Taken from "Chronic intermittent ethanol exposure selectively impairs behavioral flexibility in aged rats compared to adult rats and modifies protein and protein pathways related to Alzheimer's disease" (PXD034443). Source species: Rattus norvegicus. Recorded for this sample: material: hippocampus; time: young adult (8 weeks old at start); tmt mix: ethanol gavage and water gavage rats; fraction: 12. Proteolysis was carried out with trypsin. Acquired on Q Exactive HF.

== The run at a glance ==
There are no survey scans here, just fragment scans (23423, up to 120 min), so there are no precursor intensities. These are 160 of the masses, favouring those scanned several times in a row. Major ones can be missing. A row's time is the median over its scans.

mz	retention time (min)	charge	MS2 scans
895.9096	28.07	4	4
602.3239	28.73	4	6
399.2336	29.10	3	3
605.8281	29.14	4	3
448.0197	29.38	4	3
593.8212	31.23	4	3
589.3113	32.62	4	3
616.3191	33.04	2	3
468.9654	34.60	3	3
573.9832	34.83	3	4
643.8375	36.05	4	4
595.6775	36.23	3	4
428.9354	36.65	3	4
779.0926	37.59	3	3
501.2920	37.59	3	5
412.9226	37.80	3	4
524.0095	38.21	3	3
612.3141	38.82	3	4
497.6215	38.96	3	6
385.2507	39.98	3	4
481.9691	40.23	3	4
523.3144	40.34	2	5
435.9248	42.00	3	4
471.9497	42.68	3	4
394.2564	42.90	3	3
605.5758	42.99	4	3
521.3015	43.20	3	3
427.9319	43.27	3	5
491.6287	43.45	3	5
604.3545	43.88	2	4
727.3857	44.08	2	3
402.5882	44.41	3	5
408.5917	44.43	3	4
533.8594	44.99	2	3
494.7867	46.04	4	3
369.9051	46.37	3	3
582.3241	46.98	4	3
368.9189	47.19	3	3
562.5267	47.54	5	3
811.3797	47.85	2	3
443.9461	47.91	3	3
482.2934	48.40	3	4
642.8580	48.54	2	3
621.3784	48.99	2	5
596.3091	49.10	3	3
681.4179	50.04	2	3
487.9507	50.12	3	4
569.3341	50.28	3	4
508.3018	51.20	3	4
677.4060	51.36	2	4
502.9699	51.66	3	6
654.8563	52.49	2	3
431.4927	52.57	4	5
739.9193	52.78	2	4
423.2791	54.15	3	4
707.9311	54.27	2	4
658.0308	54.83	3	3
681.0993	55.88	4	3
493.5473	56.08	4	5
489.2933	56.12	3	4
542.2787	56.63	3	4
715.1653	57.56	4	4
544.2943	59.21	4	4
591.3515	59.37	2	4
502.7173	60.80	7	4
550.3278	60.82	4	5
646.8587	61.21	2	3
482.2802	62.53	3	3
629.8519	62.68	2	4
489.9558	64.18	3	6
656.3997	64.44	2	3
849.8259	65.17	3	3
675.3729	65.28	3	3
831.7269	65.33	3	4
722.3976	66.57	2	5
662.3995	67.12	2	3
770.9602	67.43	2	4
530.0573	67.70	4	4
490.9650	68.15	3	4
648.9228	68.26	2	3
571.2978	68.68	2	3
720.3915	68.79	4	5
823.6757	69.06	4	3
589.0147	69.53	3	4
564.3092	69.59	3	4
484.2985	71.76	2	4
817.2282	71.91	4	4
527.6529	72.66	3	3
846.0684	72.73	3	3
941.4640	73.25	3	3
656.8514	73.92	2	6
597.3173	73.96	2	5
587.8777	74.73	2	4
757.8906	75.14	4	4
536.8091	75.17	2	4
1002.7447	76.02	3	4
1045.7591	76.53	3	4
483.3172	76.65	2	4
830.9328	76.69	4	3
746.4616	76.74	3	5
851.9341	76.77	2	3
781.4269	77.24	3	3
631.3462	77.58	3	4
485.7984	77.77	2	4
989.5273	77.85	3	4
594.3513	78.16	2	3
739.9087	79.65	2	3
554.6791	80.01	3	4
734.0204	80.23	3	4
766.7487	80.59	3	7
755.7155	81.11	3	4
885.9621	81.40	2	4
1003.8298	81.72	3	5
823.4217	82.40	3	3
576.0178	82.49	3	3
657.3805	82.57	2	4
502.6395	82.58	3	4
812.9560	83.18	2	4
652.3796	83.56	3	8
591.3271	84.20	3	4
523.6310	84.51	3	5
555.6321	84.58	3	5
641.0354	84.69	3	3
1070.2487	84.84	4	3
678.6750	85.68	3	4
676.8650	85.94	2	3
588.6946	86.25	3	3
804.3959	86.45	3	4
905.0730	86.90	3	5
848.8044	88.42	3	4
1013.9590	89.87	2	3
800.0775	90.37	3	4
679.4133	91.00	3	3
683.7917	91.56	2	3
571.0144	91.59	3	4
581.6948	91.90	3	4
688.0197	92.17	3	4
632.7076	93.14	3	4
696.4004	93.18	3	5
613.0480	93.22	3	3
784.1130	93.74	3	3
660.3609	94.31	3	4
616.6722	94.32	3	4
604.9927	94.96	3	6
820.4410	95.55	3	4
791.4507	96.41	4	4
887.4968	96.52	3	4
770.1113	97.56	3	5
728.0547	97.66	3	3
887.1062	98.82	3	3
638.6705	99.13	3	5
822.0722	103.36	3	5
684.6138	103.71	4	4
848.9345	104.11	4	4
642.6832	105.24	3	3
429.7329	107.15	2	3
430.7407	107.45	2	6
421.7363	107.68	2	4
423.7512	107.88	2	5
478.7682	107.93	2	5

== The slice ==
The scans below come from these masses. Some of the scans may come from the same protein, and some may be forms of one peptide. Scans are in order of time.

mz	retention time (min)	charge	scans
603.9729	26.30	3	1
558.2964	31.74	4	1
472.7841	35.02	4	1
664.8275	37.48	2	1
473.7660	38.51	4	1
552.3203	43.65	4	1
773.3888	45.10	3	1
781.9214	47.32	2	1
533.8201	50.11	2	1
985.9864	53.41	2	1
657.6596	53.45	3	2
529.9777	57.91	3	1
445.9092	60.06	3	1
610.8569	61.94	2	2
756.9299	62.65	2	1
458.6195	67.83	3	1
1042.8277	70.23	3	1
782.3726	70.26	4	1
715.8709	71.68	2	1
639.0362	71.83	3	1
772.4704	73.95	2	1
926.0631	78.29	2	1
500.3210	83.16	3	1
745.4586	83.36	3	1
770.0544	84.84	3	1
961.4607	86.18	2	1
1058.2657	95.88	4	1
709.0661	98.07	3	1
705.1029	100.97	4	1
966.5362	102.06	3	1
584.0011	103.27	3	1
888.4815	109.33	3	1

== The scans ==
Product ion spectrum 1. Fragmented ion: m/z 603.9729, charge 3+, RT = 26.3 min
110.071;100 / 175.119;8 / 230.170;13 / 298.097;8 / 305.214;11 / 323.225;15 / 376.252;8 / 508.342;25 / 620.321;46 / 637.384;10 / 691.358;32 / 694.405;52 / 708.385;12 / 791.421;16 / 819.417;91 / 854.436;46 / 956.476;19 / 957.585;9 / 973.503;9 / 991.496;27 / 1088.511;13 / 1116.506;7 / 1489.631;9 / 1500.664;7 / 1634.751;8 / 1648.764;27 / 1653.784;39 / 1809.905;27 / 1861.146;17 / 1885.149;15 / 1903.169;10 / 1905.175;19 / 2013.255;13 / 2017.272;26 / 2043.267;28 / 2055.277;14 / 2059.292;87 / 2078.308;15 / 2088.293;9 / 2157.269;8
Rank 1: [TMTpro]-AEDAQHC[Carbamidomethyl]GEGK[TMTpro] - 99%
Protein: Sodium-coupled neutral amino acid transporter 3 (Slc38a3, Q9JHZ9)
Fragment assignments: [(110.071, "immonium H"), (298.097, "HC[Carbamidomethyl] internal"), (305.214, "intact tag"), (376.252, "b_1"), (508.342, "y_2"), (620.321, "b_3"), (637.384, "y_3"), (691.358, "b_4"), (694.405, "y_4"), (791.421, "a_5"), (819.417, "b_5"), (854.436, "y_5"), (956.476, "b_6"), (991.496, "y_6"), (1088.511, "a_7"), (1116.506, "b_7"), (1809.905, "precursor")]

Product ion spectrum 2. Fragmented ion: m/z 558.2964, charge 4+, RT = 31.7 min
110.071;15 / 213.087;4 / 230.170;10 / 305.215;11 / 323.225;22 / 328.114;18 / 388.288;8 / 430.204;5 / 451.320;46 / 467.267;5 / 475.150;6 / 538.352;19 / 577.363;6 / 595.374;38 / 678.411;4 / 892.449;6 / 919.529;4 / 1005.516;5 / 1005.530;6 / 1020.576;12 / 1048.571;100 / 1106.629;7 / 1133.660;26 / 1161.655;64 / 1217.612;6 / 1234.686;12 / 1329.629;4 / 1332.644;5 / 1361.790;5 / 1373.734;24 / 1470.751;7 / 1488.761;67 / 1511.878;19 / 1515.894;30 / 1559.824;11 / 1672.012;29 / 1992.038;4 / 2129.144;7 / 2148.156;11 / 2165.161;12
Rank 1: TRGDK[TMTpro]GEIPDDM[Oxidation]GSK[TMTpro] - 98%
Protein: Discs large MAGUK scaffold protein 1 (Dlg1, A0A8I6GMS2)
Fragment assignments: [(213.087, "PD internal"), (305.215, "intact tag"), (328.114, "PDD internal"), (430.204, "b_4"), (451.320, "y_1"), (475.150, "PDDM[Oxidation] internal"), (538.352, "y_2"), (577.363, "y_3-H2O"), (595.374, "y_3"), (678.411, "y_4-CH4SO"), (919.529, "b_6"), (1005.516, "y_7-CH4SO"), (1020.576, "a_7"), (1048.571, "b_7"), (1133.660, "a_8"), (1161.655, "b_8"), (1373.734, "b_10"), (1470.751, "b_11-H2O"), (1488.761, "b_11")]

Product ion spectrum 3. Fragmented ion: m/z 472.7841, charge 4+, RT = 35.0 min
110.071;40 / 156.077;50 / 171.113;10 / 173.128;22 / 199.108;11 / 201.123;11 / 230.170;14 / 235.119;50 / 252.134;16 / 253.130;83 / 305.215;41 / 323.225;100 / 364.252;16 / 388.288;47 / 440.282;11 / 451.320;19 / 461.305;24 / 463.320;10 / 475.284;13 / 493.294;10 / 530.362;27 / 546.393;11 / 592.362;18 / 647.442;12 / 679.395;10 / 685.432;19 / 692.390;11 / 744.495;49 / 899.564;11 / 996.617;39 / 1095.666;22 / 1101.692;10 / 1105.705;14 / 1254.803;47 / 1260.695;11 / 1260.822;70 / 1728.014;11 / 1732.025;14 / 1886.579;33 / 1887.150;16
Rank 1: [TMTpro]-VTSVSNPTIK[TMTpro]PH - 99%
Protein: Rho guanine nucleotide exchange factor 7 (Arhgef7, A0A8I6AP31)
Fragment assignments: [(110.071, "immonium H"), (156.077, "y_1"), (235.119, "y_2-H2O"), (253.130, "y_2"), (305.215, "intact tag"), (592.362, "b_3"), (647.442, "TIK[TMTpro] internal"), (685.432, "y_3"), (744.495, "PTIK[TMTpro] internal"), (899.564, "y_5"), (996.617, "y_6")]

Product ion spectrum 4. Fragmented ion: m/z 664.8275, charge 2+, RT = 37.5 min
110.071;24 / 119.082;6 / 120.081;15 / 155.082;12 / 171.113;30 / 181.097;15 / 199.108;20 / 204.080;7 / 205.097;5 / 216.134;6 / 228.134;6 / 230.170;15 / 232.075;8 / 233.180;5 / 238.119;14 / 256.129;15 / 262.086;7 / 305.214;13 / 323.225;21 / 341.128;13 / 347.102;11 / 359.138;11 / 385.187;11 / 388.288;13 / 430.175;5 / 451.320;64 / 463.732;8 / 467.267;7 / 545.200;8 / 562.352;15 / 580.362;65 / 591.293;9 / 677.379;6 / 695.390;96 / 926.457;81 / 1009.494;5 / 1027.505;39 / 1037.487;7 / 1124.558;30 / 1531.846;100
Rank 1: FGPTC[Carbamidomethyl]ADEK[TMTpro] - 99%
Protein: Agrin (Agrn, P25304)
Fragment assignments: [(120.081, "immonium F"), (155.082, "GP internal"), (171.113, "PT-CO internal"), (181.097, "PT-H2O internal"), (199.108, "PT internal"), (204.080, "C[Carbamidomethyl]A-CO internal"), (205.097, "b_2"), (232.075, "C[Carbamidomethyl]A internal"), (238.119, "GPT-H2O internal"), (256.129, "GPT internal"), (262.086, "TC[Carbamidomethyl] internal"), (305.214, "intact tag"), (341.128, "PTC[Carbamidomethyl]-H2O internal"), (347.102, "C[Carbamidomethyl]AD internal"), (359.138, "PTC[Carbamidomethyl] internal"), (385.187, "b_4-H2O"), (430.175, "PTC[Carbamidomethyl]A internal"), (451.320, "y_1"), (463.732, "y_5^2"), (545.200, "PTC[Carbamidomethyl]AD internal"), (562.352, "y_2-H2O"), (580.362, "y_2"), (591.293, "y_8^2"), (677.379, "y_3-H2O"), (695.390, "y_3"), (926.457, "y_5"), (1009.494, "y_6-H2O"), (1027.505, "y_6"), (1124.558, "y_7")]

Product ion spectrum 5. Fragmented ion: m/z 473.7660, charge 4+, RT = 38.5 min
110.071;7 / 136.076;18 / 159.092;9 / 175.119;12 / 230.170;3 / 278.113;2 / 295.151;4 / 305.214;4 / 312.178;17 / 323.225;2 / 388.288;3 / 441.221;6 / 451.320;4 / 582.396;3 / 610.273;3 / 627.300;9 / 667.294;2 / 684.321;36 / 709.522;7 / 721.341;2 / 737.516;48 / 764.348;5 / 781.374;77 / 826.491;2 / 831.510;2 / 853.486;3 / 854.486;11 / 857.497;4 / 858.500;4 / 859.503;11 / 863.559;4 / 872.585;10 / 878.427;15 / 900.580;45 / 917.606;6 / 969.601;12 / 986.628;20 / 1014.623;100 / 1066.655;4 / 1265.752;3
Rank 1: [TMTpro]-K[TMTpro]YNPPGWEHR - 99%
Protein: SET binding factor 1 (Sbf1, M0RAP5)
Fragment assignments: [(110.071, "immonium H"), (136.076, "immonium Y"), (159.092, "immonium W"), (175.119, "y_1"), (278.113, "YN internal"), (295.151, "y_2-NH3"), (305.214, "intact tag"), (312.178, "y_2"), (441.221, "y_3"), (610.273, "y_4-NH3"), (627.300, "y_4"), (667.294, "y_5-NH3"), (684.321, "y_5"), (709.522, "a_1"), (737.516, "b_1"), (764.348, "y_6-NH3"), (781.374, "y_6"), (872.585, "a_2"), (878.427, "y_7"), (900.580, "b_2"), (986.628, "a_3"), (1014.623, "b_3"), (1265.752, "b_6")]

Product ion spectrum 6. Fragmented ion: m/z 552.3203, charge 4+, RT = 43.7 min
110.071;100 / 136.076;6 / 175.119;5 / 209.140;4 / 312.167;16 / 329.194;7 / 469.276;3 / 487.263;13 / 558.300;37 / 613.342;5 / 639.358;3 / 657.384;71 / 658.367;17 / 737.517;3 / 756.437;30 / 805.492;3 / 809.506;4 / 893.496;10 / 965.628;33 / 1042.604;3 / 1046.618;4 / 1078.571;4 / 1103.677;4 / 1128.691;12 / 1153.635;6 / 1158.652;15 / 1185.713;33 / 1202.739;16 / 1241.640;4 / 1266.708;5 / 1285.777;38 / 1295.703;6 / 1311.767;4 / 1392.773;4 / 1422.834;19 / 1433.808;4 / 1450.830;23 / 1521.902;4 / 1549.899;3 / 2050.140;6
Rank 1: [TMTpro]-K[TMTpro]LDYGQHVVAGTPGR - 99%
Protein: Eukaryotic initiation factor 4A-III (Eif4a3, Q3B8Q2)
Fragment assignments: [(110.071, "immonium H"), (136.076, "immonium Y"), (175.119, "y_1"), (312.167, "y_3-NH3"), (329.194, "y_3"), (487.263, "y_5"), (558.300, "y_6"), (639.358, "y_7-H2O"), (657.384, "b_6^2"), (737.517, "b_1"), (756.437, "y_8"), (893.496, "y_9"), (965.628, "b_3"), (1078.571, "y_11"), (1128.691, "b_4"), (1185.713, "b_5"), (1241.640, "y_12"), (1422.834, "a_7"), (1433.808, "b_7-NH3"), (1450.830, "b_7"), (1521.902, "a_8"), (1549.899, "b_8")]

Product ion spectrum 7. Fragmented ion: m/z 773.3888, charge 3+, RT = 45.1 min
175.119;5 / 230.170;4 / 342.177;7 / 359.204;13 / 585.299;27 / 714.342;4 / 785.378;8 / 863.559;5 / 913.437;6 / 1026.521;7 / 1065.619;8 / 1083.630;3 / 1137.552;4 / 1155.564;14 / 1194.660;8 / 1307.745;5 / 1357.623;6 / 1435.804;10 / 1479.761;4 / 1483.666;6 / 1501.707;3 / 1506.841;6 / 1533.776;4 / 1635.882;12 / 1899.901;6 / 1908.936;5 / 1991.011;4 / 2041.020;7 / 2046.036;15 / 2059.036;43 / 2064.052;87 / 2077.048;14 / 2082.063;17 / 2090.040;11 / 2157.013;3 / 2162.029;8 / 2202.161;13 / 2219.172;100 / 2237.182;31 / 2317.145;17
Rank 1: [TMTpro]-K[TMTpro]GS[Phospho]SDELQAEPEPSR - 95%
Protein: Discs large MAGUK scaffold protein 1 (Dlg1, A0A8I6GMS2)
Fragment assignments: [(175.119, "y_1"), (342.177, "y_3-NH3"), (359.204, "y_3"), (585.299, "y_5"), (714.342, "y_6"), (785.378, "y_7"), (863.559, "b_3-H3PO4"), (913.437, "y_8"), (1026.521, "y_9"), (1065.619, "b_5-H3PO4"), (1137.552, "y_10-H2O"), (1155.564, "y_10"), (1194.660, "b_6-H3PO4"), (1307.745, "b_7-H3PO4"), (1357.623, "y_12"), (1435.804, "b_8-H3PO4"), (1483.666, "y_14-H3PO4"), (1506.841, "b_9-H3PO4"), (1533.776, "b_8"), (1635.882, "b_10-H3PO4")]

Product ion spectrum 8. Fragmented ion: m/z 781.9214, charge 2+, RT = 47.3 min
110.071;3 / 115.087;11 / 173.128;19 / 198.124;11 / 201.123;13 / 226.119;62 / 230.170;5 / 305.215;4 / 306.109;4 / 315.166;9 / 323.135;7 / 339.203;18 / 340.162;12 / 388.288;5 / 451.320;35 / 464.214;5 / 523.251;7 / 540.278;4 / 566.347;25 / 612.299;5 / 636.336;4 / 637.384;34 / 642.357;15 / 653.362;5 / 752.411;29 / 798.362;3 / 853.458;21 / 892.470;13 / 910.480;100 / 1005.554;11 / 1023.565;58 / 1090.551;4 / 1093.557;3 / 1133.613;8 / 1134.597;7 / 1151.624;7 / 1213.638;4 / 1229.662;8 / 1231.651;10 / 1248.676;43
Rank 1: SLNPQLGTDADK[TMTpro] - 99%
Protein: L-lactate dehydrogenase A chain (Ldha, P04642)
Fragment assignments: [(173.128, "a_2"), (198.124, "PQ-CO internal"), (201.123, "b_2"), (226.119, "PQ internal"), (305.215, "intact tag"), (315.166, "b_3"), (339.203, "PQL internal"), (340.162, "NPQ internal"), (451.320, "y_1"), (523.251, "b_5-NH3"), (540.278, "b_5"), (566.347, "y_2"), (612.299, "PQLGTD internal"), (636.336, "b_6-NH3"), (637.384, "y_3"), (653.362, "b_6"), (752.411, "y_4"), (853.458, "y_5"), (892.470, "y_6-H2O"), (910.480, "y_6"), (1005.554, "y_7-H2O"), (1023.565, "y_7"), (1133.613, "y_8-H2O"), (1134.597, "y_8-NH3"), (1151.624, "y_8"), (1231.651, "y_9-NH3"), (1248.676, "y_9")]

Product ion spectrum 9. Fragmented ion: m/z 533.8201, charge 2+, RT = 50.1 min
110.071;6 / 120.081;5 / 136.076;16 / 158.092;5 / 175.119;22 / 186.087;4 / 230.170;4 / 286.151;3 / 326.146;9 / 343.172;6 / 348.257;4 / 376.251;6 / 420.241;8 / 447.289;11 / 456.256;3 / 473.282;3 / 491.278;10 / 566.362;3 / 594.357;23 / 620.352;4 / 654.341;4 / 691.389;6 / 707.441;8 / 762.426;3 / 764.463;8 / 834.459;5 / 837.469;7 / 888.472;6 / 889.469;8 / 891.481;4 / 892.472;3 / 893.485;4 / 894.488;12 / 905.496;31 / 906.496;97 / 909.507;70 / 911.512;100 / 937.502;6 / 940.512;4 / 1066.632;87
Rank 1: [TMTpro]-AAFLGQR - 99%
Protein: SET binding factor 1 (Sbf1, M0RAP5)
Fragment assignments: [(120.081, "immonium F"), (158.092, "y_1-NH3"), (175.119, "y_1"), (286.151, "y_2-NH3"), (343.172, "y_3-NH3"), (348.257, "a_1"), (376.251, "b_1"), (447.289, "b_2"), (456.256, "y_4-NH3"), (473.282, "y_4"), (566.362, "a_3"), (594.357, "b_3"), (620.352, "y_5"), (691.389, "y_6"), (707.441, "b_4"), (764.463, "b_5"), (1066.632, "precursor")]

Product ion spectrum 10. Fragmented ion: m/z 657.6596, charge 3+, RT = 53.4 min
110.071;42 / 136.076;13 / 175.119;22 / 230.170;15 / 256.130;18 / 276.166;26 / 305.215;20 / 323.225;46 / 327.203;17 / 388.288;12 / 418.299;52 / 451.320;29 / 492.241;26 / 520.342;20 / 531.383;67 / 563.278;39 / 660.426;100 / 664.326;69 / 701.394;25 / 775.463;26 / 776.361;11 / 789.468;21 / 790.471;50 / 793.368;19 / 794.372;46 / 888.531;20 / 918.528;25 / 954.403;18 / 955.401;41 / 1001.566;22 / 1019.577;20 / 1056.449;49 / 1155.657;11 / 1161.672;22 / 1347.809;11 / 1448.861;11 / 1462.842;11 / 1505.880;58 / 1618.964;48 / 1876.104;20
Rank 1: [TMTpro]-LLEEQTC[Carbamidomethyl]ETASETR - 99%
Protein: A-kinase anchor protein 8 (Akap8, Q63014)
Fragment assignments: [(175.119, "y_1"), (276.166, "y_2"), (305.215, "intact tag"), (418.299, "b_1"), (492.241, "y_4"), (531.383, "b_2"), (563.278, "y_5"), (660.426, "b_3"), (664.326, "y_6"), (789.468, "b_4"), (793.368, "y_7")]

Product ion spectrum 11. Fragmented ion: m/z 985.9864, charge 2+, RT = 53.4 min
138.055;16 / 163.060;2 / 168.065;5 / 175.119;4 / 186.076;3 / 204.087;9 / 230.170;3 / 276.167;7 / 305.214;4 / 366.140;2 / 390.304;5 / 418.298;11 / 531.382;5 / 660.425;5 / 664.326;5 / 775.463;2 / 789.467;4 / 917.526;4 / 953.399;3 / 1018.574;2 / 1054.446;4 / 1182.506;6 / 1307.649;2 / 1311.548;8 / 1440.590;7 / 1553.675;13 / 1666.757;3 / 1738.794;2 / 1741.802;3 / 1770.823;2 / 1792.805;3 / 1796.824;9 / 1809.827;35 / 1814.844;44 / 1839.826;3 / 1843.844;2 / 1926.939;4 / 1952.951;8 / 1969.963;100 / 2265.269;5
Same neutral mass as scan 10, at another charge and at about the same time. Shared peaks include scan 10's b_1, b_2, b_3, b_4, y_1, y_2 and y_6.
Rank 1: [TMTpro]-LLEEQTC[Carbamidomethyl]ETASETR - 99%
Protein: A-kinase anchor protein 8 (Akap8, Q63014)
Fragment assignments: [(175.119, "y_1"), (276.167, "y_2"), (305.214, "intact tag"), (390.304, "a_1"), (418.298, "b_1"), (531.382, "b_2"), (660.425, "b_3"), (664.326, "y_6"), (789.467, "b_4"), (917.526, "b_5"), (953.399, "y_8"), (1018.574, "b_6"), (1054.446, "y_9"), (1182.506, "y_10"), (1307.649, "b_8"), (1311.548, "y_11"), (1440.590, "y_12"), (1553.675, "y_13")]

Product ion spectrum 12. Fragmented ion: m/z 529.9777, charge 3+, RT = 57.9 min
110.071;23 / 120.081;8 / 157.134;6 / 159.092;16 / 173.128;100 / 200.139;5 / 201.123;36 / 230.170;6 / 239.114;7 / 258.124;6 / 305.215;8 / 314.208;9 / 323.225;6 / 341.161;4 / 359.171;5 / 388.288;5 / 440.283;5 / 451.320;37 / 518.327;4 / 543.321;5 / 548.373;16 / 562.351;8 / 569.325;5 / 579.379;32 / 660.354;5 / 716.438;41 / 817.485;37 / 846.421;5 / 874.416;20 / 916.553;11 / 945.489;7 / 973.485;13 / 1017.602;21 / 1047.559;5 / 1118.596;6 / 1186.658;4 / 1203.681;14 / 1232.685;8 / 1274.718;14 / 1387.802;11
Rank 1: SILAWTVTHQK[TMTpro] - 99%
Protein: Alpha-galactosidase (Gla, A6IVG1)
Fragment assignments: [(110.071, "immonium H"), (159.092, "immonium W"), (173.128, "a_2"), (201.123, "b_2"), (239.114, "TH internal"), (258.124, "AW internal"), (305.215, "intact tag"), (314.208, "b_3"), (341.161, "AWT-H2O internal"), (359.171, "AWT internal"), (451.320, "y_1"), (562.351, "y_2-NH3"), (579.379, "y_2"), (716.438, "y_3"), (817.485, "y_4"), (916.553, "y_5"), (1017.602, "y_6"), (1186.658, "y_7-NH3"), (1203.681, "y_7"), (1274.718, "y_8"), (1387.802, "y_9")]

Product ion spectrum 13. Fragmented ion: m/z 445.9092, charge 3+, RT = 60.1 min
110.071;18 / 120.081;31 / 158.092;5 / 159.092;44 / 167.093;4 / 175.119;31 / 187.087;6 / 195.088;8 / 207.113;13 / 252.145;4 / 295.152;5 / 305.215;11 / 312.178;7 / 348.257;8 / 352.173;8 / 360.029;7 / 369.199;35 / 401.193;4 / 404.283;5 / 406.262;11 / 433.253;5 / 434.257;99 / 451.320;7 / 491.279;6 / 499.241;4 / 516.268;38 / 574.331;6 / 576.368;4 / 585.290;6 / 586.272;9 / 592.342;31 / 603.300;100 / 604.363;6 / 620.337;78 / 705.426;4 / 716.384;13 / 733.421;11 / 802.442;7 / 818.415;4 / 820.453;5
Rank 1: [TMTpro]-EWLSFGHR - 65% or [TMTpro]-EWISFGHR - 30%
Leucine and isoleucine cannot be told apart here.
Protein: SET binding factor 1 (Sbf1, M0RAP5)
Fragment assignments (best match): [(110.071, "immonium H"), (120.081, "immonium F"), (158.092, "y_1-NH3"), (159.092, "immonium W"), (167.093, "GH-CO internal"), (175.119, "y_1"), (195.088, "GH internal"), (295.152, "y_2-NH3"), (305.215, "intact tag"), (312.178, "y_2"), (352.173, "y_3-NH3"), (369.199, "y_3"), (406.262, "a_1"), (434.257, "b_1"), (499.241, "y_4-NH3"), (516.268, "y_4"), (585.290, "y_5-H2O"), (586.272, "y_5-NH3"), (592.342, "a_2"), (603.300, "y_5"), (620.337, "b_2"), (705.426, "a_3"), (716.384, "y_6"), (733.421, "b_3"), (802.442, "b_4-H2O"), (820.453, "b_4")]

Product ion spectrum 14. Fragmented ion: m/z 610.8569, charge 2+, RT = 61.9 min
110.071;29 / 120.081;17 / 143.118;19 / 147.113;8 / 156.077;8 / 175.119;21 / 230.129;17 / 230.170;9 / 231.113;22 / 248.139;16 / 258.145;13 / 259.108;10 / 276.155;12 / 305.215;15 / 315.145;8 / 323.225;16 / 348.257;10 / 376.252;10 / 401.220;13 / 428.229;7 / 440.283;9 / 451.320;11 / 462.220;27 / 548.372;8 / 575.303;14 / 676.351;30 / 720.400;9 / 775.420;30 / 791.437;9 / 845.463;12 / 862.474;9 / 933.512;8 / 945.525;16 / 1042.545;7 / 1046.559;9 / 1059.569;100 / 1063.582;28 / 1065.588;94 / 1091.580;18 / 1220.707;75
Rank 1: [TMTpro]-AWSAAAALR - 90%
Protein: Adenylyltransferase and sulfurtransferase MOCS3 (Mocs3, A0ABK0L1R3)
Fragment assignments: [(175.119, "y_1"), (305.215, "intact tag"), (348.257, "a_1"), (376.252, "b_1"), (720.400, "b_4"), (791.437, "b_5"), (845.463, "y_8"), (862.474, "b_6"), (933.512, "b_7"), (1220.707, "precursor")]

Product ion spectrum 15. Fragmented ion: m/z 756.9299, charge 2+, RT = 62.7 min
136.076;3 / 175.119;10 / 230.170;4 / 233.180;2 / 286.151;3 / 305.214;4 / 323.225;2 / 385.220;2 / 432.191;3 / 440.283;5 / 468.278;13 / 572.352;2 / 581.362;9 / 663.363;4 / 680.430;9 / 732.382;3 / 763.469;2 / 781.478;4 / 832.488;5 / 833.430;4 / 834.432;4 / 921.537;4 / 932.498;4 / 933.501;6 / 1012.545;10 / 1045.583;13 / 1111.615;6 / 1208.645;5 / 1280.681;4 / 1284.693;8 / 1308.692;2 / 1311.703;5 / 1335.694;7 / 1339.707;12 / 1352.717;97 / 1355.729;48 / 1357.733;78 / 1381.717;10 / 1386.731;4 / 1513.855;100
Rank 1: [TMTpro]-YIVTC[Carbamidomethyl]AVVQR - 99%
Protein: Dynein light chain Tctex-type 3 (Dynlt3, Q5XI90)
Fragment assignments: [(136.076, "immonium Y"), (175.119, "y_1"), (286.151, "y_2-NH3"), (305.214, "intact tag"), (385.220, "y_3-NH3"), (440.283, "a_1"), (468.278, "b_1"), (572.352, "y_5"), (581.362, "b_2"), (680.430, "b_3"), (732.382, "y_6"), (763.469, "b_4-H2O"), (781.478, "b_4"), (833.430, "y_7"), (834.432, "y_7 M+1"), (932.498, "y_8"), (1012.545, "b_6"), (1045.583, "y_9"), (1111.615, "b_7")]

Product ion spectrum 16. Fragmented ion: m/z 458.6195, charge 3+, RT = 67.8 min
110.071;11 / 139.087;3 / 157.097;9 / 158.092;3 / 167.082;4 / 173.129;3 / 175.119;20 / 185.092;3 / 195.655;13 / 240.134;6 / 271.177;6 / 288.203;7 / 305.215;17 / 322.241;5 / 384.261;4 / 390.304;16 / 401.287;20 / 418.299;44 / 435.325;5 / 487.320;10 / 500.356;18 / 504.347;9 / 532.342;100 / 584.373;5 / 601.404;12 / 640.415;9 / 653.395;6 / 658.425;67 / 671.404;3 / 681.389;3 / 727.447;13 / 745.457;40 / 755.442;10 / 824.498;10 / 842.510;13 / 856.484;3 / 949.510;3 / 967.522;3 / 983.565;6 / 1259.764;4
Rank 1: [TMTpro]-INPSGTVLLR - 99%
Protein: Alpha-galactosidase (Gla, A6IVG1)
Fragment assignments: [(157.097, "PS-CO internal"), (158.092, "y_1-NH3"), (167.082, "PS-H2O internal"), (175.119, "y_1"), (185.092, "PS internal"), (271.177, "y_2-NH3"), (288.203, "y_2"), (305.215, "intact tag"), (384.261, "y_3-NH3"), (390.304, "a_1"), (401.287, "y_3"), (418.299, "b_1"), (500.356, "y_4"), (504.347, "a_2"), (532.342, "b_2"), (584.373, "y_5-NH3"), (601.404, "y_5"), (640.415, "y_6-H2O"), (658.425, "y_6"), (727.447, "y_7-H2O"), (745.457, "y_7"), (755.442, "b_5-H2O"), (824.498, "y_8-H2O"), (842.510, "y_8"), (856.484, "b_6-H2O")]

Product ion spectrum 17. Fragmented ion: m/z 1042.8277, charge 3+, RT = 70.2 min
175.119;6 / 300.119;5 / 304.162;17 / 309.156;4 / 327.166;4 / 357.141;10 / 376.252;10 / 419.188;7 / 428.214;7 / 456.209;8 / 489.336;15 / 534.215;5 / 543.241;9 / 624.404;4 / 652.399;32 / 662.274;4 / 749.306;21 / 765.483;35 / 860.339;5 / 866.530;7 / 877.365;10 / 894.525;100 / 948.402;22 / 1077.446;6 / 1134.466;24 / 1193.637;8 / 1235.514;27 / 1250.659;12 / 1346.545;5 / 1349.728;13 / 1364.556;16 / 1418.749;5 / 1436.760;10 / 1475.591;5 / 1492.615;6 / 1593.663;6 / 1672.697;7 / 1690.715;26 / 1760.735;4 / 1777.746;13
Rank 1: [TMTpro]-ALYLEPSDGVSPTQETGEAQSQDDER - 99%
Protein: SET binding factor 1 (Sbf1, M0RAP5)
Fragment assignments: [(175.119, "y_1"), (300.119, "PSD internal"), (304.162, "y_2"), (309.156, "PTQ-H2O internal"), (327.166, "PTQ internal"), (357.141, "PSDG internal"), (376.252, "b_1"), (419.188, "y_3"), (456.209, "PTQE internal"), (489.336, "b_2"), (534.215, "y_4"), (543.241, "PSDGVS internal"), (624.404, "a_3"), (652.399, "b_3"), (662.274, "y_5"), (749.306, "y_6"), (765.483, "b_4"), (860.339, "y_7-NH3"), (866.530, "a_5"), (877.365, "y_7"), (894.525, "b_5"), (948.402, "y_8"), (1077.446, "y_9"), (1134.466, "y_10"), (1193.637, "b_8"), (1235.514, "y_11"), (1250.659, "b_9"), (1346.545, "y_12-H2O"), (1349.728, "b_10"), (1364.556, "y_12"), (1418.749, "b_11-H2O"), (1436.760, "b_11"), (1475.591, "y_13-NH3"), (1492.615, "y_13"), (1593.663, "y_14"), (1672.697, "y_15-H2O"), (1690.715, "y_15"), (1760.735, "y_16-NH3"), (1777.746, "y_16")]

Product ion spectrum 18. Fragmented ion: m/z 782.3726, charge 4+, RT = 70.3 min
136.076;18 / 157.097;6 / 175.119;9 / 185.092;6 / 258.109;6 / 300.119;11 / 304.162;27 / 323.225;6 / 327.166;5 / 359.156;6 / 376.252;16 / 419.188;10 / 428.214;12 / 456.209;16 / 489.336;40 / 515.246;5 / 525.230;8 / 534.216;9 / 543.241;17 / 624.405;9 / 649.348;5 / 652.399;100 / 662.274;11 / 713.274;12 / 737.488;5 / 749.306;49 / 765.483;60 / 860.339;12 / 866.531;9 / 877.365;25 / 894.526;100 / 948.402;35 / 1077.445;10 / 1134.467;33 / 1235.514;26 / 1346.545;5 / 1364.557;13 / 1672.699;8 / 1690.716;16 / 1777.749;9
Same neutral mass as scan 17, in a different charge state and at about the same time. Shared peaks include that scan's y_7, y_8, y_9, y_10, y_11, y_12, y_15 and y_16.
Rank 1: [TMTpro]-ALYLEPSDGVSPTQETGEAQSQDDER - 99%
Protein: SET binding factor 1 (Sbf1, M0RAP5)
Fragment assignments: [(136.076, "immonium Y"), (157.097, "GV internal"), (175.119, "y_1"), (185.092, "PS internal"), (258.109, "QE internal"), (300.119, "PSD internal"), (304.162, "y_2"), (327.166, "PTQ internal"), (359.156, "TQE internal"), (376.252, "b_1"), (419.188, "y_3"), (456.209, "PTQE internal"), (489.336, "b_2"), (534.216, "y_4"), (543.241, "PSDGVS internal"), (624.405, "a_3"), (652.399, "b_3"), (662.274, "y_5"), (737.488, "a_4"), (749.306, "y_6"), (765.483, "b_4"), (860.339, "y_7-NH3"), (866.531, "a_5"), (877.365, "y_7"), (894.526, "b_5"), (948.402, "y_8"), (1077.445, "y_9"), (1134.467, "y_10"), (1235.514, "y_11"), (1346.545, "y_12-H2O"), (1364.557, "y_12"), (1672.699, "y_15-H2O"), (1690.716, "y_15"), (1777.749, "y_16")]

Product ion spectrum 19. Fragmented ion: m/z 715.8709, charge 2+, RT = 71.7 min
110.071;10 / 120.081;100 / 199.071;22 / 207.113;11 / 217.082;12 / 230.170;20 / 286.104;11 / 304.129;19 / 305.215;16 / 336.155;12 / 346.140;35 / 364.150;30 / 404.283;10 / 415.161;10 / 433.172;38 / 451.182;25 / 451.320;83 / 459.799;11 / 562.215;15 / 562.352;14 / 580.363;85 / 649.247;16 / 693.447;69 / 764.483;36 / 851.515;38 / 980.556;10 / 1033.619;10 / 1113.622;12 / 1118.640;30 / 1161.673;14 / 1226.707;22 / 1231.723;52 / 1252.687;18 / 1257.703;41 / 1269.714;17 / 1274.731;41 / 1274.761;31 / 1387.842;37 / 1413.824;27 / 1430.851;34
Rank 1: [Acetyl]-SSFSESALEK[TMTpro] - 99%
Protein: Regulation of nuclear pre-mRNA domain-containing protein (Rprd1b, B5DEK0)
Fragment assignments: [(120.081, "immonium F"), (199.071, "b_2-H2O"), (217.082, "b_2"), (305.215, "intact tag"), (336.155, "a_3"), (346.140, "b_3-H2O"), (364.150, "b_3"), (433.172, "b_4-H2O"), (451.182, "b_4"), (451.320, "y_1"), (562.215, "b_5-H2O"), (562.352, "y_2-H2O"), (580.363, "y_2"), (649.247, "b_6-H2O"), (693.447, "y_3"), (764.483, "y_4"), (851.515, "y_5"), (980.556, "y_6")]

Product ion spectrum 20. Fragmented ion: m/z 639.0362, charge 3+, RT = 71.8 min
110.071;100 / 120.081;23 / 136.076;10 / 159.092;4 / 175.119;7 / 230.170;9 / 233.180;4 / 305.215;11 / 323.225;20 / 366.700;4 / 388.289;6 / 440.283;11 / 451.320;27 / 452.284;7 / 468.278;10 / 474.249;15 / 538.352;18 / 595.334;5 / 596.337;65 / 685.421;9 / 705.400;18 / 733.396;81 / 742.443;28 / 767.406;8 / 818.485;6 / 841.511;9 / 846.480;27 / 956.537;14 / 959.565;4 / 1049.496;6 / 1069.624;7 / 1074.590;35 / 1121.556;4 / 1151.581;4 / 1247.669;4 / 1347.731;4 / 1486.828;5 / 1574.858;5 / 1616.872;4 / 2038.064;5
Rank 1: [TMTpro]-YQHLIDVGFSK[TMTpro] - 99%
Protein: Cell division cycle 23 (Cdc23, A0A8I6AB31)
Fragment assignments: [(110.071, "immonium H"), (120.081, "immonium F"), (136.076, "immonium Y"), (305.215, "intact tag"), (440.283, "a_1"), (451.320, "y_1"), (468.278, "b_1"), (538.352, "y_2"), (596.337, "b_2"), (685.421, "y_3"), (705.400, "a_3"), (733.396, "b_3"), (742.443, "y_4"), (818.485, "a_4"), (841.511, "y_5"), (846.480, "b_4"), (956.537, "y_6"), (959.565, "b_5"), (1069.624, "y_7"), (1074.590, "b_6")]

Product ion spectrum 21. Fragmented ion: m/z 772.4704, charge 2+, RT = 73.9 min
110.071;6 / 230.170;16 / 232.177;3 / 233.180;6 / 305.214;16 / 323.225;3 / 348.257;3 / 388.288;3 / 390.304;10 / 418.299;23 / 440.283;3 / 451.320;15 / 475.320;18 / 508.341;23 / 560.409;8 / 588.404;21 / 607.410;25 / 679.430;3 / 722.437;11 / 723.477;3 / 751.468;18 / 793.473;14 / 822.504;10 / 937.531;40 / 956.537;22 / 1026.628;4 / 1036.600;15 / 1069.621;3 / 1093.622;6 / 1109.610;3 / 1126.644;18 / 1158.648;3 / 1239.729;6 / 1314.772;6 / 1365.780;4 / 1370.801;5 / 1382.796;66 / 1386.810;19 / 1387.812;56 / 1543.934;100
Rank 1: [TMTpro]-LGIYADVGK[TMTpro] - 99%
Protein: Alpha-galactosidase (Gla, A6IVG1)
Fragment assignments: [(305.214, "intact tag"), (390.304, "a_1"), (418.299, "b_1"), (451.320, "y_1"), (475.320, "b_2"), (508.341, "y_2"), (560.409, "a_3"), (588.404, "b_3"), (607.410, "y_3"), (722.437, "y_4"), (723.477, "a_4"), (751.468, "b_4"), (793.473, "y_5"), (822.504, "b_5"), (937.531, "b_6"), (956.537, "y_6"), (1036.600, "b_7"), (1069.621, "y_7"), (1093.622, "b_8"), (1109.610, "y_8-NH3"), (1126.644, "y_8"), (1543.934, "precursor")]

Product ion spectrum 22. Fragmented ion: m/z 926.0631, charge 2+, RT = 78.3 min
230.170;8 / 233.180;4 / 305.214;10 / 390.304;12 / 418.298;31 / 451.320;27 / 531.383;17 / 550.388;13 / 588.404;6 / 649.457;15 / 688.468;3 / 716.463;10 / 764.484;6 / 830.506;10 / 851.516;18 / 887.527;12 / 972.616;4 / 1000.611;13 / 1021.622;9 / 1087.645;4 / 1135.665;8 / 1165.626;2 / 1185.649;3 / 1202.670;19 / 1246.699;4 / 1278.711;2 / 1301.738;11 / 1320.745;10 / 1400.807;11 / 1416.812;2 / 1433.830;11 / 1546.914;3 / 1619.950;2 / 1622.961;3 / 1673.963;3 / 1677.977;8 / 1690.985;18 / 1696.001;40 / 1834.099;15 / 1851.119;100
Rank 1: [TMTpro]-ILGQNGISDVVK[TMTpro] - 99%
Protein: L-lactate dehydrogenase A chain (Ldha, P04642)
Fragment assignments: [(305.214, "intact tag"), (390.304, "a_1"), (418.298, "b_1"), (451.320, "y_1"), (531.383, "b_2"), (550.388, "y_2"), (588.404, "b_3"), (649.457, "y_3"), (688.468, "a_4"), (716.463, "b_4"), (764.484, "y_4"), (830.506, "b_5"), (851.516, "y_5"), (887.527, "b_6"), (972.616, "a_7"), (1000.611, "b_7"), (1021.622, "y_7"), (1087.645, "b_8"), (1135.665, "y_8"), (1185.649, "b_9-NH3"), (1202.670, "b_9"), (1246.699, "y_9-NH3"), (1301.738, "b_10"), (1320.745, "y_10"), (1400.807, "b_11"), (1416.812, "y_11-NH3"), (1433.830, "y_11"), (1851.119, "precursor")]

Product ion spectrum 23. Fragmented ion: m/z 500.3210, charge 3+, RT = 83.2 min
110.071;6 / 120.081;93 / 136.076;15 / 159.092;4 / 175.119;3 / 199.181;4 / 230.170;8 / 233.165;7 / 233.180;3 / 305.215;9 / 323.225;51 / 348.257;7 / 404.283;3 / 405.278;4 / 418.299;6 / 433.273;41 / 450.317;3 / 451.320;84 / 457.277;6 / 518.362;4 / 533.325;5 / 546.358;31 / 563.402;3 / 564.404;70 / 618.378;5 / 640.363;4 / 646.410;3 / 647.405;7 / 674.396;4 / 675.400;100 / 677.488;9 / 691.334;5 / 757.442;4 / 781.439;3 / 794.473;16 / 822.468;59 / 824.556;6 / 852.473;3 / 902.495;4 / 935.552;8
Rank 1: [TMTpro]-QIEFIIK[TMTpro] - 99%
Protein: LisH domain-containing protein ARMC9 (Armc9, A1A5P5)
Fragment assignments: [(120.081, "immonium F"), (305.215, "intact tag"), (405.278, "a_1"), (433.273, "b_1"), (451.320, "y_1"), (518.362, "a_2"), (546.358, "b_2"), (564.404, "y_2"), (647.405, "a_3"), (675.400, "b_3"), (677.488, "y_3"), (794.473, "a_4"), (822.468, "b_4"), (824.556, "y_4"), (935.552, "b_5")]

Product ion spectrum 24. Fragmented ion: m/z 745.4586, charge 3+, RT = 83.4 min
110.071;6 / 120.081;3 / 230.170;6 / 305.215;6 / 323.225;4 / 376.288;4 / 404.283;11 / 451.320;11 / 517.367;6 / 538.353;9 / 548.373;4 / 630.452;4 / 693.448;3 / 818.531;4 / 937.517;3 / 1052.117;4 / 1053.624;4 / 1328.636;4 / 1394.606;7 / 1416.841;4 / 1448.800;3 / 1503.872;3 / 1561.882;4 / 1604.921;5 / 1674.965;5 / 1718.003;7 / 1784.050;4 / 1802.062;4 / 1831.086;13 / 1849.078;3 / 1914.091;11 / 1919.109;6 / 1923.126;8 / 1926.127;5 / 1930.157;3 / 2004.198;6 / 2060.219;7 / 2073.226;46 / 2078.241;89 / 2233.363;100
Rank 1: [TMTpro]-VILTSPLIRDELEK[TMTpro] - 99%
Protein: Spermatid perinuclear RNA-binding protein (Strbp, A0ABK0M762)
Fragment assignments: [(305.215, "intact tag"), (376.288, "a_1"), (404.283, "b_1"), (451.320, "y_1"), (517.367, "b_2"), (630.452, "b_3"), (693.448, "y_3"), (818.531, "b_5"), (937.517, "y_5"), (1416.841, "y_9"), (1503.872, "y_10"), (1604.921, "y_11"), (1718.003, "y_12"), (1784.050, "b_13"), (1831.086, "y_13")]

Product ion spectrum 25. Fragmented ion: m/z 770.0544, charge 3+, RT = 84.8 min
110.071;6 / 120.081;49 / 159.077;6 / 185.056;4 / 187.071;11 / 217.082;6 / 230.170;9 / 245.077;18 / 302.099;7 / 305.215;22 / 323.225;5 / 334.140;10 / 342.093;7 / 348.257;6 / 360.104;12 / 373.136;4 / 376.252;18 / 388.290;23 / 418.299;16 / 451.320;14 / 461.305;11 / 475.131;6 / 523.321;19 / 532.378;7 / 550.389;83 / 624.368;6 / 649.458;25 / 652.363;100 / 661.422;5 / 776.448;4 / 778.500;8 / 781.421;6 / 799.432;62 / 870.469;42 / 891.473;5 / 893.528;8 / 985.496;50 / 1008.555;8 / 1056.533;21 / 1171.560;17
Rank 1: [TMTpro]-AFEFADADEDDEVK[TMTpro]V - 99%
Protein: Cdc42 effector protein 1 (Cdc42ep1, A1A5P0)
Fragment assignments: [(120.081, "immonium F"), (159.077, "AD-CO internal"), (187.071, "AD internal"), (217.082, "DE-CO internal"), (245.077, "DE internal"), (302.099, "DAD internal"), (305.215, "intact tag"), (334.140, "FAD internal"), (342.093, "DED-H2O internal"), (348.257, "a_1"), (360.104, "DED internal"), (373.136, "ADAD internal"), (376.252, "b_1"), (475.131, "DEDD internal"), (523.321, "b_2"), (532.378, "y_2-H2O"), (550.389, "y_2"), (624.368, "a_3"), (649.458, "y_3"), (652.363, "b_3"), (661.422, "EVK[TMTpro] internal"), (776.448, "DEVK[TMTpro] internal"), (778.500, "y_4"), (781.421, "b_4-H2O"), (799.432, "b_4"), (870.469, "b_5"), (893.528, "y_5"), (985.496, "b_6"), (1008.555, "y_6"), (1056.533, "b_7"), (1171.560, "b_8")]

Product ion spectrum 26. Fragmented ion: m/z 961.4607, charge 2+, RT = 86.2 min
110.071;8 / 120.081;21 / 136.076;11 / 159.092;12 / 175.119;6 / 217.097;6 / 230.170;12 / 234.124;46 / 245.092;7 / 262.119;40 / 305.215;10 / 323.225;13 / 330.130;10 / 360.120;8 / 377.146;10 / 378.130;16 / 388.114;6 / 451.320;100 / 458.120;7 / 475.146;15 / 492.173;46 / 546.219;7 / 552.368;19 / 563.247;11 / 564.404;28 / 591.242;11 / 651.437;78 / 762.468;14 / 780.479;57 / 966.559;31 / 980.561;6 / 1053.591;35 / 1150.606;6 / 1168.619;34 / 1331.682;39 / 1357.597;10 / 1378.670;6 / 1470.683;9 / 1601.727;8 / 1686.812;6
Rank 1: NFDDVYDSWESIK[TMTpro] - 99%
Protein: Alpha-galactosidase (Gla, A6IVG1)
Fragment assignments: [(120.081, "immonium F"), (136.076, "immonium Y"), (159.092, "immonium W"), (234.124, "a_2"), (245.092, "b_2-NH3"), (262.119, "b_2"), (305.215, "intact tag"), (330.130, "DDV internal"), (360.120, "b_3-NH3"), (377.146, "b_3"), (378.130, "FDD internal"), (451.320, "y_1"), (475.146, "b_4-NH3"), (492.173, "b_4"), (563.247, "a_5"), (564.404, "y_2"), (591.242, "b_5"), (651.437, "y_3"), (762.468, "y_4-H2O"), (780.479, "y_4"), (966.559, "y_5"), (1053.591, "y_6"), (1150.606, "y_7-H2O"), (1168.619, "y_7"), (1331.682, "y_8")]

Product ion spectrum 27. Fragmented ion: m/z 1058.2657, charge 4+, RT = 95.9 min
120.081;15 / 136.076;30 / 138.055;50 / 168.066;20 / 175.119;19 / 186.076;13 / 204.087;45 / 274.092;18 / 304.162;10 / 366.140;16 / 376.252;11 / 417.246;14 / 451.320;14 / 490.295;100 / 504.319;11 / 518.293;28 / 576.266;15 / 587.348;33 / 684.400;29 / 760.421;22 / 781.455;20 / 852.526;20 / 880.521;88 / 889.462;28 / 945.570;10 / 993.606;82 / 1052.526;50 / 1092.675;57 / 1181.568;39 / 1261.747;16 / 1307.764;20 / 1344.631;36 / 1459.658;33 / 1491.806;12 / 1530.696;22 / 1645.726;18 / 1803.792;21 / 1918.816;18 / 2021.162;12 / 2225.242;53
Rank 1: [TMTpro]-ANPPPVLVNTDSLETPTYVNGTDADYEYEEITLER - 99%
Protein: Discs large MAGUK scaffold protein 1 (Dlg1, A0A8I6GMS2)
Fragment assignments: [(136.076, "immonium Y"), (175.119, "y_1"), (304.162, "y_2"), (376.252, "b_1"), (417.246, "y_3"), (490.295, "b_2"), (504.319, "PPPVL internal"), (518.293, "y_4"), (587.348, "b_3"), (684.400, "b_4"), (760.421, "y_6"), (781.455, "b_5"), (852.526, "a_6"), (880.521, "b_6"), (889.462, "y_7"), (993.606, "b_7"), (1052.526, "y_8"), (1092.675, "b_8"), (1181.568, "y_9"), (1307.764, "b_10"), (1344.631, "y_10"), (1459.658, "y_11"), (1491.806, "b_12-H2O"), (1530.696, "y_12"), (1645.726, "y_13"), (1803.792, "y_15")]

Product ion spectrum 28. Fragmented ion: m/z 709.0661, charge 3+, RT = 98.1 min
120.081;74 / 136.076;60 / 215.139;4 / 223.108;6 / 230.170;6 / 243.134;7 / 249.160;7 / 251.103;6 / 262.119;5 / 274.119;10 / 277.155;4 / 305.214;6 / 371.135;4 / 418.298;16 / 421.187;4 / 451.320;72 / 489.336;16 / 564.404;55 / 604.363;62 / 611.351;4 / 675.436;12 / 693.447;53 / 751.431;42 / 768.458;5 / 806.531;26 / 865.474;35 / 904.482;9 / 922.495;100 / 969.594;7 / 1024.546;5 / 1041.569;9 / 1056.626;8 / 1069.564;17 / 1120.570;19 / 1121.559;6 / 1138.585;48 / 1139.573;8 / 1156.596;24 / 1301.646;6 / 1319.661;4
Rank 1: [TMTpro]-LADFNGFSYLELK[TMTpro] - 99%
Protein: Agrin (Agrn, P25304)
Fragment assignments: [(120.081, "immonium F"), (136.076, "immonium Y"), (215.139, "LE-CO internal"), (223.108, "SY-CO internal"), (243.134, "LE internal"), (249.160, "YL-CO internal"), (251.103, "SY internal"), (262.119, "FN internal"), (277.155, "YL internal"), (305.214, "intact tag"), (418.298, "b_1"), (451.320, "y_1"), (489.336, "b_2"), (564.404, "y_2"), (604.363, "b_3"), (675.436, "y_3-H2O"), (693.447, "y_3"), (751.431, "b_4"), (806.531, "y_4"), (865.474, "b_5"), (904.482, "b_6-H2O"), (922.495, "b_6"), (969.594, "y_5"), (1041.569, "a_7"), (1056.626, "y_6"), (1069.564, "b_7"), (1138.585, "b_8-H2O"), (1139.573, "b_8-NH3"), (1156.596, "b_8"), (1301.646, "b_9-H2O"), (1319.661, "b_9")]

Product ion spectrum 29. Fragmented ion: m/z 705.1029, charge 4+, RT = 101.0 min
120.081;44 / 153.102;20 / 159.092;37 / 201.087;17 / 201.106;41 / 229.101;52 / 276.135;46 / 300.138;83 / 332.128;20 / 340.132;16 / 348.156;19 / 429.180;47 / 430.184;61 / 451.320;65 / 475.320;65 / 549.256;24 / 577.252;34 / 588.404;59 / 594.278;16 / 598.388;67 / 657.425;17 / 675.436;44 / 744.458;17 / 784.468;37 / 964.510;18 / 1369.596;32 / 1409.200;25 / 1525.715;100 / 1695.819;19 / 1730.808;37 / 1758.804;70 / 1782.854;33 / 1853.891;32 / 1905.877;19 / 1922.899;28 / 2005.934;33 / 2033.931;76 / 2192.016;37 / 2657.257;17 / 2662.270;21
Rank 1: no reliable match

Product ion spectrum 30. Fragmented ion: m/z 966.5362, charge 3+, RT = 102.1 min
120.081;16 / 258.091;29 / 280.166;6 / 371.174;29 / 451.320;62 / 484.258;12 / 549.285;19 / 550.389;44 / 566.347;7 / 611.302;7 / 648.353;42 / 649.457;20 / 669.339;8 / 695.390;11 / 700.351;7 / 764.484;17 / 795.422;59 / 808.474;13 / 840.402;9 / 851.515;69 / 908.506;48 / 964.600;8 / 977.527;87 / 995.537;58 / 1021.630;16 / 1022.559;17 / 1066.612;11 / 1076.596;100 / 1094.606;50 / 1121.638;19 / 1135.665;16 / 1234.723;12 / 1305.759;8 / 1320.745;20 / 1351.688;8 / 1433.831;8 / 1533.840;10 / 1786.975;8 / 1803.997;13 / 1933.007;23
Relative to scan 22, the neutral mass is about 1046.48 Da heavier. The peaks in common include scan 22's y_2, y_3, y_4, y_5, y_7, y_8, y_10 and y_11.
Rank 1: [TMTpro]-EDVFLSVPC[Carbamidomethyl]ILGQNGISDVVK[TMTpro] - 99%
Protein: L-lactate dehydrogenase A chain (Ldha, P04642)
Fragment assignments: [(120.081, "immonium F"), (258.091, "PC[Carbamidomethyl] internal"), (371.174, "PC[Carbamidomethyl]I internal"), (451.320, "y_1"), (484.258, "PC[Carbamidomethyl]IL internal"), (549.285, "b_2"), (550.389, "y_2"), (648.353, "b_3"), (649.457, "y_3"), (669.339, "PC[Carbamidomethyl]ILGQ internal"), (764.484, "y_4"), (795.422, "b_4"), (851.515, "y_5"), (908.506, "b_5"), (964.600, "y_6"), (977.527, "b_6-H2O"), (995.537, "b_6"), (1021.630, "y_7"), (1066.612, "a_7"), (1076.596, "b_7-H2O"), (1094.606, "b_7"), (1135.665, "y_8"), (1320.745, "y_10"), (1351.688, "b_9"), (1433.831, "y_11"), (1786.975, "y_14-NH3"), (1803.997, "y_14")]

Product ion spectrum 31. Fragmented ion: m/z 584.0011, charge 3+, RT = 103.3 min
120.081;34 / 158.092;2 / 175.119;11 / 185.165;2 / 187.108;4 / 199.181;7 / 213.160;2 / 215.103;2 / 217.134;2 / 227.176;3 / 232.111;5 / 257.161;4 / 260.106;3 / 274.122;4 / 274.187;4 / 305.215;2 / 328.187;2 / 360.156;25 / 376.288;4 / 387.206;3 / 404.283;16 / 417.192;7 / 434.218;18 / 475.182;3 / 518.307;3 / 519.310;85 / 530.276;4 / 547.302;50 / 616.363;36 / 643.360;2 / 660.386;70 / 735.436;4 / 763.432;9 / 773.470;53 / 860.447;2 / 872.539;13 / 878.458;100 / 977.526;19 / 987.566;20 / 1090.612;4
Rank 1: [TMTpro]-VDPFDVLILC[Carbamidomethyl]VR - 99%
Protein: Sodium-coupled neutral amino acid transporter 3 (Slc38a3, Q9JHZ9)
Fragment assignments: [(120.081, "immonium F"), (158.092, "y_1-NH3"), (175.119, "y_1"), (185.165, "VL-CO internal"), (187.108, "DV-CO internal"), (199.181, "LI-CO internal"), (213.160, "VL internal"), (215.103, "DV internal"), (227.176, "LI internal"), (232.111, "C[Carbamidomethyl]V-CO internal"), (257.161, "y_2-NH3"), (260.106, "C[Carbamidomethyl]V internal"), (274.122, "LC[Carbamidomethyl] internal"), (274.187, "y_2"), (305.215, "intact tag"), (328.187, "DVL internal"), (360.156, "DPF internal"), (376.288, "a_1"), (387.206, "ILC[Carbamidomethyl] internal"), (404.283, "b_1"), (417.192, "y_3-NH3"), (434.218, "y_3"), (475.182, "DPFD internal"), (519.310, "b_2"), (530.276, "y_4-NH3"), (547.302, "y_4"), (616.363, "b_3"), (643.360, "y_5-NH3"), (660.386, "y_5"), (735.436, "a_4"), (763.432, "b_4"), (773.470, "y_6"), (860.447, "b_5-H2O"), (872.539, "y_7"), (878.458, "b_5"), (977.526, "b_6"), (987.566, "y_8"), (1090.612, "b_7")]

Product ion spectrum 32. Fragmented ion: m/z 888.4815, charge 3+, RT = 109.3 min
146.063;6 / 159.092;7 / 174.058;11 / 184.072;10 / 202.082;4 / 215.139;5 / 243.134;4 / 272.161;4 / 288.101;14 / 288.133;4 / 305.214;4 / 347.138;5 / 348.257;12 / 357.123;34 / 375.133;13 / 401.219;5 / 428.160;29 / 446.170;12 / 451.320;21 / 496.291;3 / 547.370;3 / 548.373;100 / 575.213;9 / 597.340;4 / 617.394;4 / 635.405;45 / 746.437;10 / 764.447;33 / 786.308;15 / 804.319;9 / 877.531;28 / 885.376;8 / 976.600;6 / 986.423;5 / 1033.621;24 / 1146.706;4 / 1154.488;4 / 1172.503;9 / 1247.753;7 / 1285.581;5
Rank 1: [Acetyl]-MNSAEQTVTWLITLGVLESPK[TMTpro] - 99%
Protein: Rho guanine nucleotide exchange factor 7 (Arhgef7, A0A8I6AP31)
Fragment assignments: [(146.063, "a_1"), (159.092, "immonium W"), (174.058, "b_1"), (184.072, "NS-H2O internal"), (202.082, "NS internal"), (215.139, "IT internal"), (243.134, "LE internal"), (272.161, "TLG internal"), (288.101, "b_2"), (288.133, "TW internal"), (305.214, "intact tag"), (347.138, "a_3"), (357.123, "b_3-H2O"), (375.133, "b_3"), (401.219, "TWL internal"), (428.160, "b_4-H2O"), (446.170, "b_4"), (451.320, "y_1"), (548.373, "y_2"), (575.213, "b_5"), (617.394, "y_3-H2O"), (635.405, "y_3"), (746.437, "y_4-H2O"), (764.447, "y_4"), (786.308, "b_7-H2O"), (804.319, "b_7"), (877.531, "y_5"), (885.376, "b_8-H2O"), (976.600, "y_6"), (986.423, "b_9-H2O"), (1033.621, "y_7"), (1146.706, "y_8"), (1172.503, "b_10-H2O"), (1247.753, "y_9"), (1285.581, "b_11-H2O")]

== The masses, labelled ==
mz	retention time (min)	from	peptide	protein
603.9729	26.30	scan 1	[TMTpro]-AEDAQHC[Carbamidomethyl]GEGK[TMTpro]	Slc38a3
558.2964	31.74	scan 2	TRGDK[TMTpro]GEIPDDM[Oxidation]GSK[TMTpro]	Dlg1
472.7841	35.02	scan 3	[TMTpro]-VTSVSNPTIK[TMTpro]PH	Arhgef7
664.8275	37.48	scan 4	FGPTC[Carbamidomethyl]ADEK[TMTpro]	Agrn
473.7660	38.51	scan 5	[TMTpro]-K[TMTpro]YNPPGWEHR	Sbf1
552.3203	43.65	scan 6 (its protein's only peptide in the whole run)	[TMTpro]-K[TMTpro]LDYGQHVVAGTPGR	Eif4a3 (rests on one peptide)
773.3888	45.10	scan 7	[TMTpro]-K[TMTpro]GS[Phospho]SDELQAEPEPSR	Dlg1
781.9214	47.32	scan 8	SLNPQLGTDADK[TMTpro]	Ldha
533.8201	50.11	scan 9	[TMTpro]-AAFLGQR	Sbf1
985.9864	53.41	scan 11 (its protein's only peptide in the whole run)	[TMTpro]-LLEEQTC[Carbamidomethyl]ETASETR	Akap8 (rests on one peptide)
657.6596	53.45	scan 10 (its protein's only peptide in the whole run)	[TMTpro]-LLEEQTC[Carbamidomethyl]ETASETR	Akap8 (rests on one peptide)
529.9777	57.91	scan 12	SILAWTVTHQK[TMTpro]	Gla
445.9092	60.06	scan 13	[TMTpro]-EWLSFGHR (I or L uncertain)	Sbf1
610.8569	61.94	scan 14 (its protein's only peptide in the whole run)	[TMTpro]-AWSAAAALR	Mocs3 (rests on one peptide)
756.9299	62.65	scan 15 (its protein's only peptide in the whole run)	[TMTpro]-YIVTC[Carbamidomethyl]AVVQR	Dynlt3 (rests on one peptide)
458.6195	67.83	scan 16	[TMTpro]-INPSGTVLLR	Gla
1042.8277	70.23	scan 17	[TMTpro]-ALYLEPSDGVSPTQETGEAQSQDDER	Sbf1
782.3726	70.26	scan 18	[TMTpro]-ALYLEPSDGVSPTQETGEAQSQDDER	Sbf1
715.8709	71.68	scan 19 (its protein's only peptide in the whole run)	[Acetyl]-SSFSESALEK[TMTpro]	Rprd1b (rests on one peptide)
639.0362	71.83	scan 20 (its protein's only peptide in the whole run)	[TMTpro]-YQHLIDVGFSK[TMTpro]	Cdc23 (rests on one peptide)
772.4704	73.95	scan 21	[TMTpro]-LGIYADVGK[TMTpro]	Gla
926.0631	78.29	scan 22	[TMTpro]-ILGQNGISDVVK[TMTpro]	Ldha
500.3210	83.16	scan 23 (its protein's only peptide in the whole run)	[TMTpro]-QIEFIIK[TMTpro]	Armc9 (rests on one peptide)
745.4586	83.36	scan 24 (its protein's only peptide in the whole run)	[TMTpro]-VILTSPLIRDELEK[TMTpro]	Strbp (rests on one peptide)
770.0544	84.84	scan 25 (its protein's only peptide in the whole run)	[TMTpro]-AFEFADADEDDEVK[TMTpro]V	Cdc42ep1 (rests on one peptide)
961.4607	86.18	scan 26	NFDDVYDSWESIK[TMTpro]	Gla
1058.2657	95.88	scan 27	[TMTpro]-ANPPPVLVNTDSLETPTYVNGTDADYEYEEITLER	Dlg1
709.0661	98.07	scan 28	[TMTpro]-LADFNGFSYLELK[TMTpro]	Agrn
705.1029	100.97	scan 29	unassigned	-
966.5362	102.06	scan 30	[TMTpro]-EDVFLSVPC[Carbamidomethyl]ILGQNGISDVVK[TMTpro]	Ldha
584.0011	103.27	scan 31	[TMTpro]-VDPFDVLILC[Carbamidomethyl]VR	Slc38a3
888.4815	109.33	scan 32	[Acetyl]-MNSAEQTVTWLITLGVLESPK[TMTpro]	Arhgef7

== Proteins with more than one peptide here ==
- Scans 1 and 31: 2 peptides of Sodium-coupled neutral amino acid transporter 3 (Slc38a3, Q9JHZ9). These scans cover residues 35-45 and 359-370 of its 504 residues.
- Scans 2, 7 and 27: 3 peptides of Discs large MAGUK scaffold protein 1 (Dlg1, A0A8I6GMS2). These scans cover residues 38-52, 112-146 and 581-595 of its 834 residues.
- Scans 3 and 32: 2 peptides of Rho guanine nucleotide exchange factor 7 (Arhgef7, A0A8I6AP31). These scans cover residues 69-89 and 626-637 of its 930 residues.
- Scans 4 and 28: 2 peptides of Agrin (Agrn, P25304). These scans cover residues 1472-1480 and 1528-1540 of its 1959 residues.
- Scans 5, 9, 13, 17 and 18: 4 peptides of SET binding factor 1 (Sbf1, M0RAP5). These scans cover residues 402-408, 696-721, 1072-1081 and 1482-1489 of its 1893 residues.
- Scans 8, 22 and 30: 3 peptides of L-lactate dehydrogenase A chain (Ldha, P04642). These scans cover residues 213-224 and 285-305 of its 332 residues.
- Scans 12, 16, 21 and 26: 4 peptides of Alpha-galactosidase (Gla, A6IVG1). These scans cover residues 133-141, 230-253 and 409-418 of its 421 residues.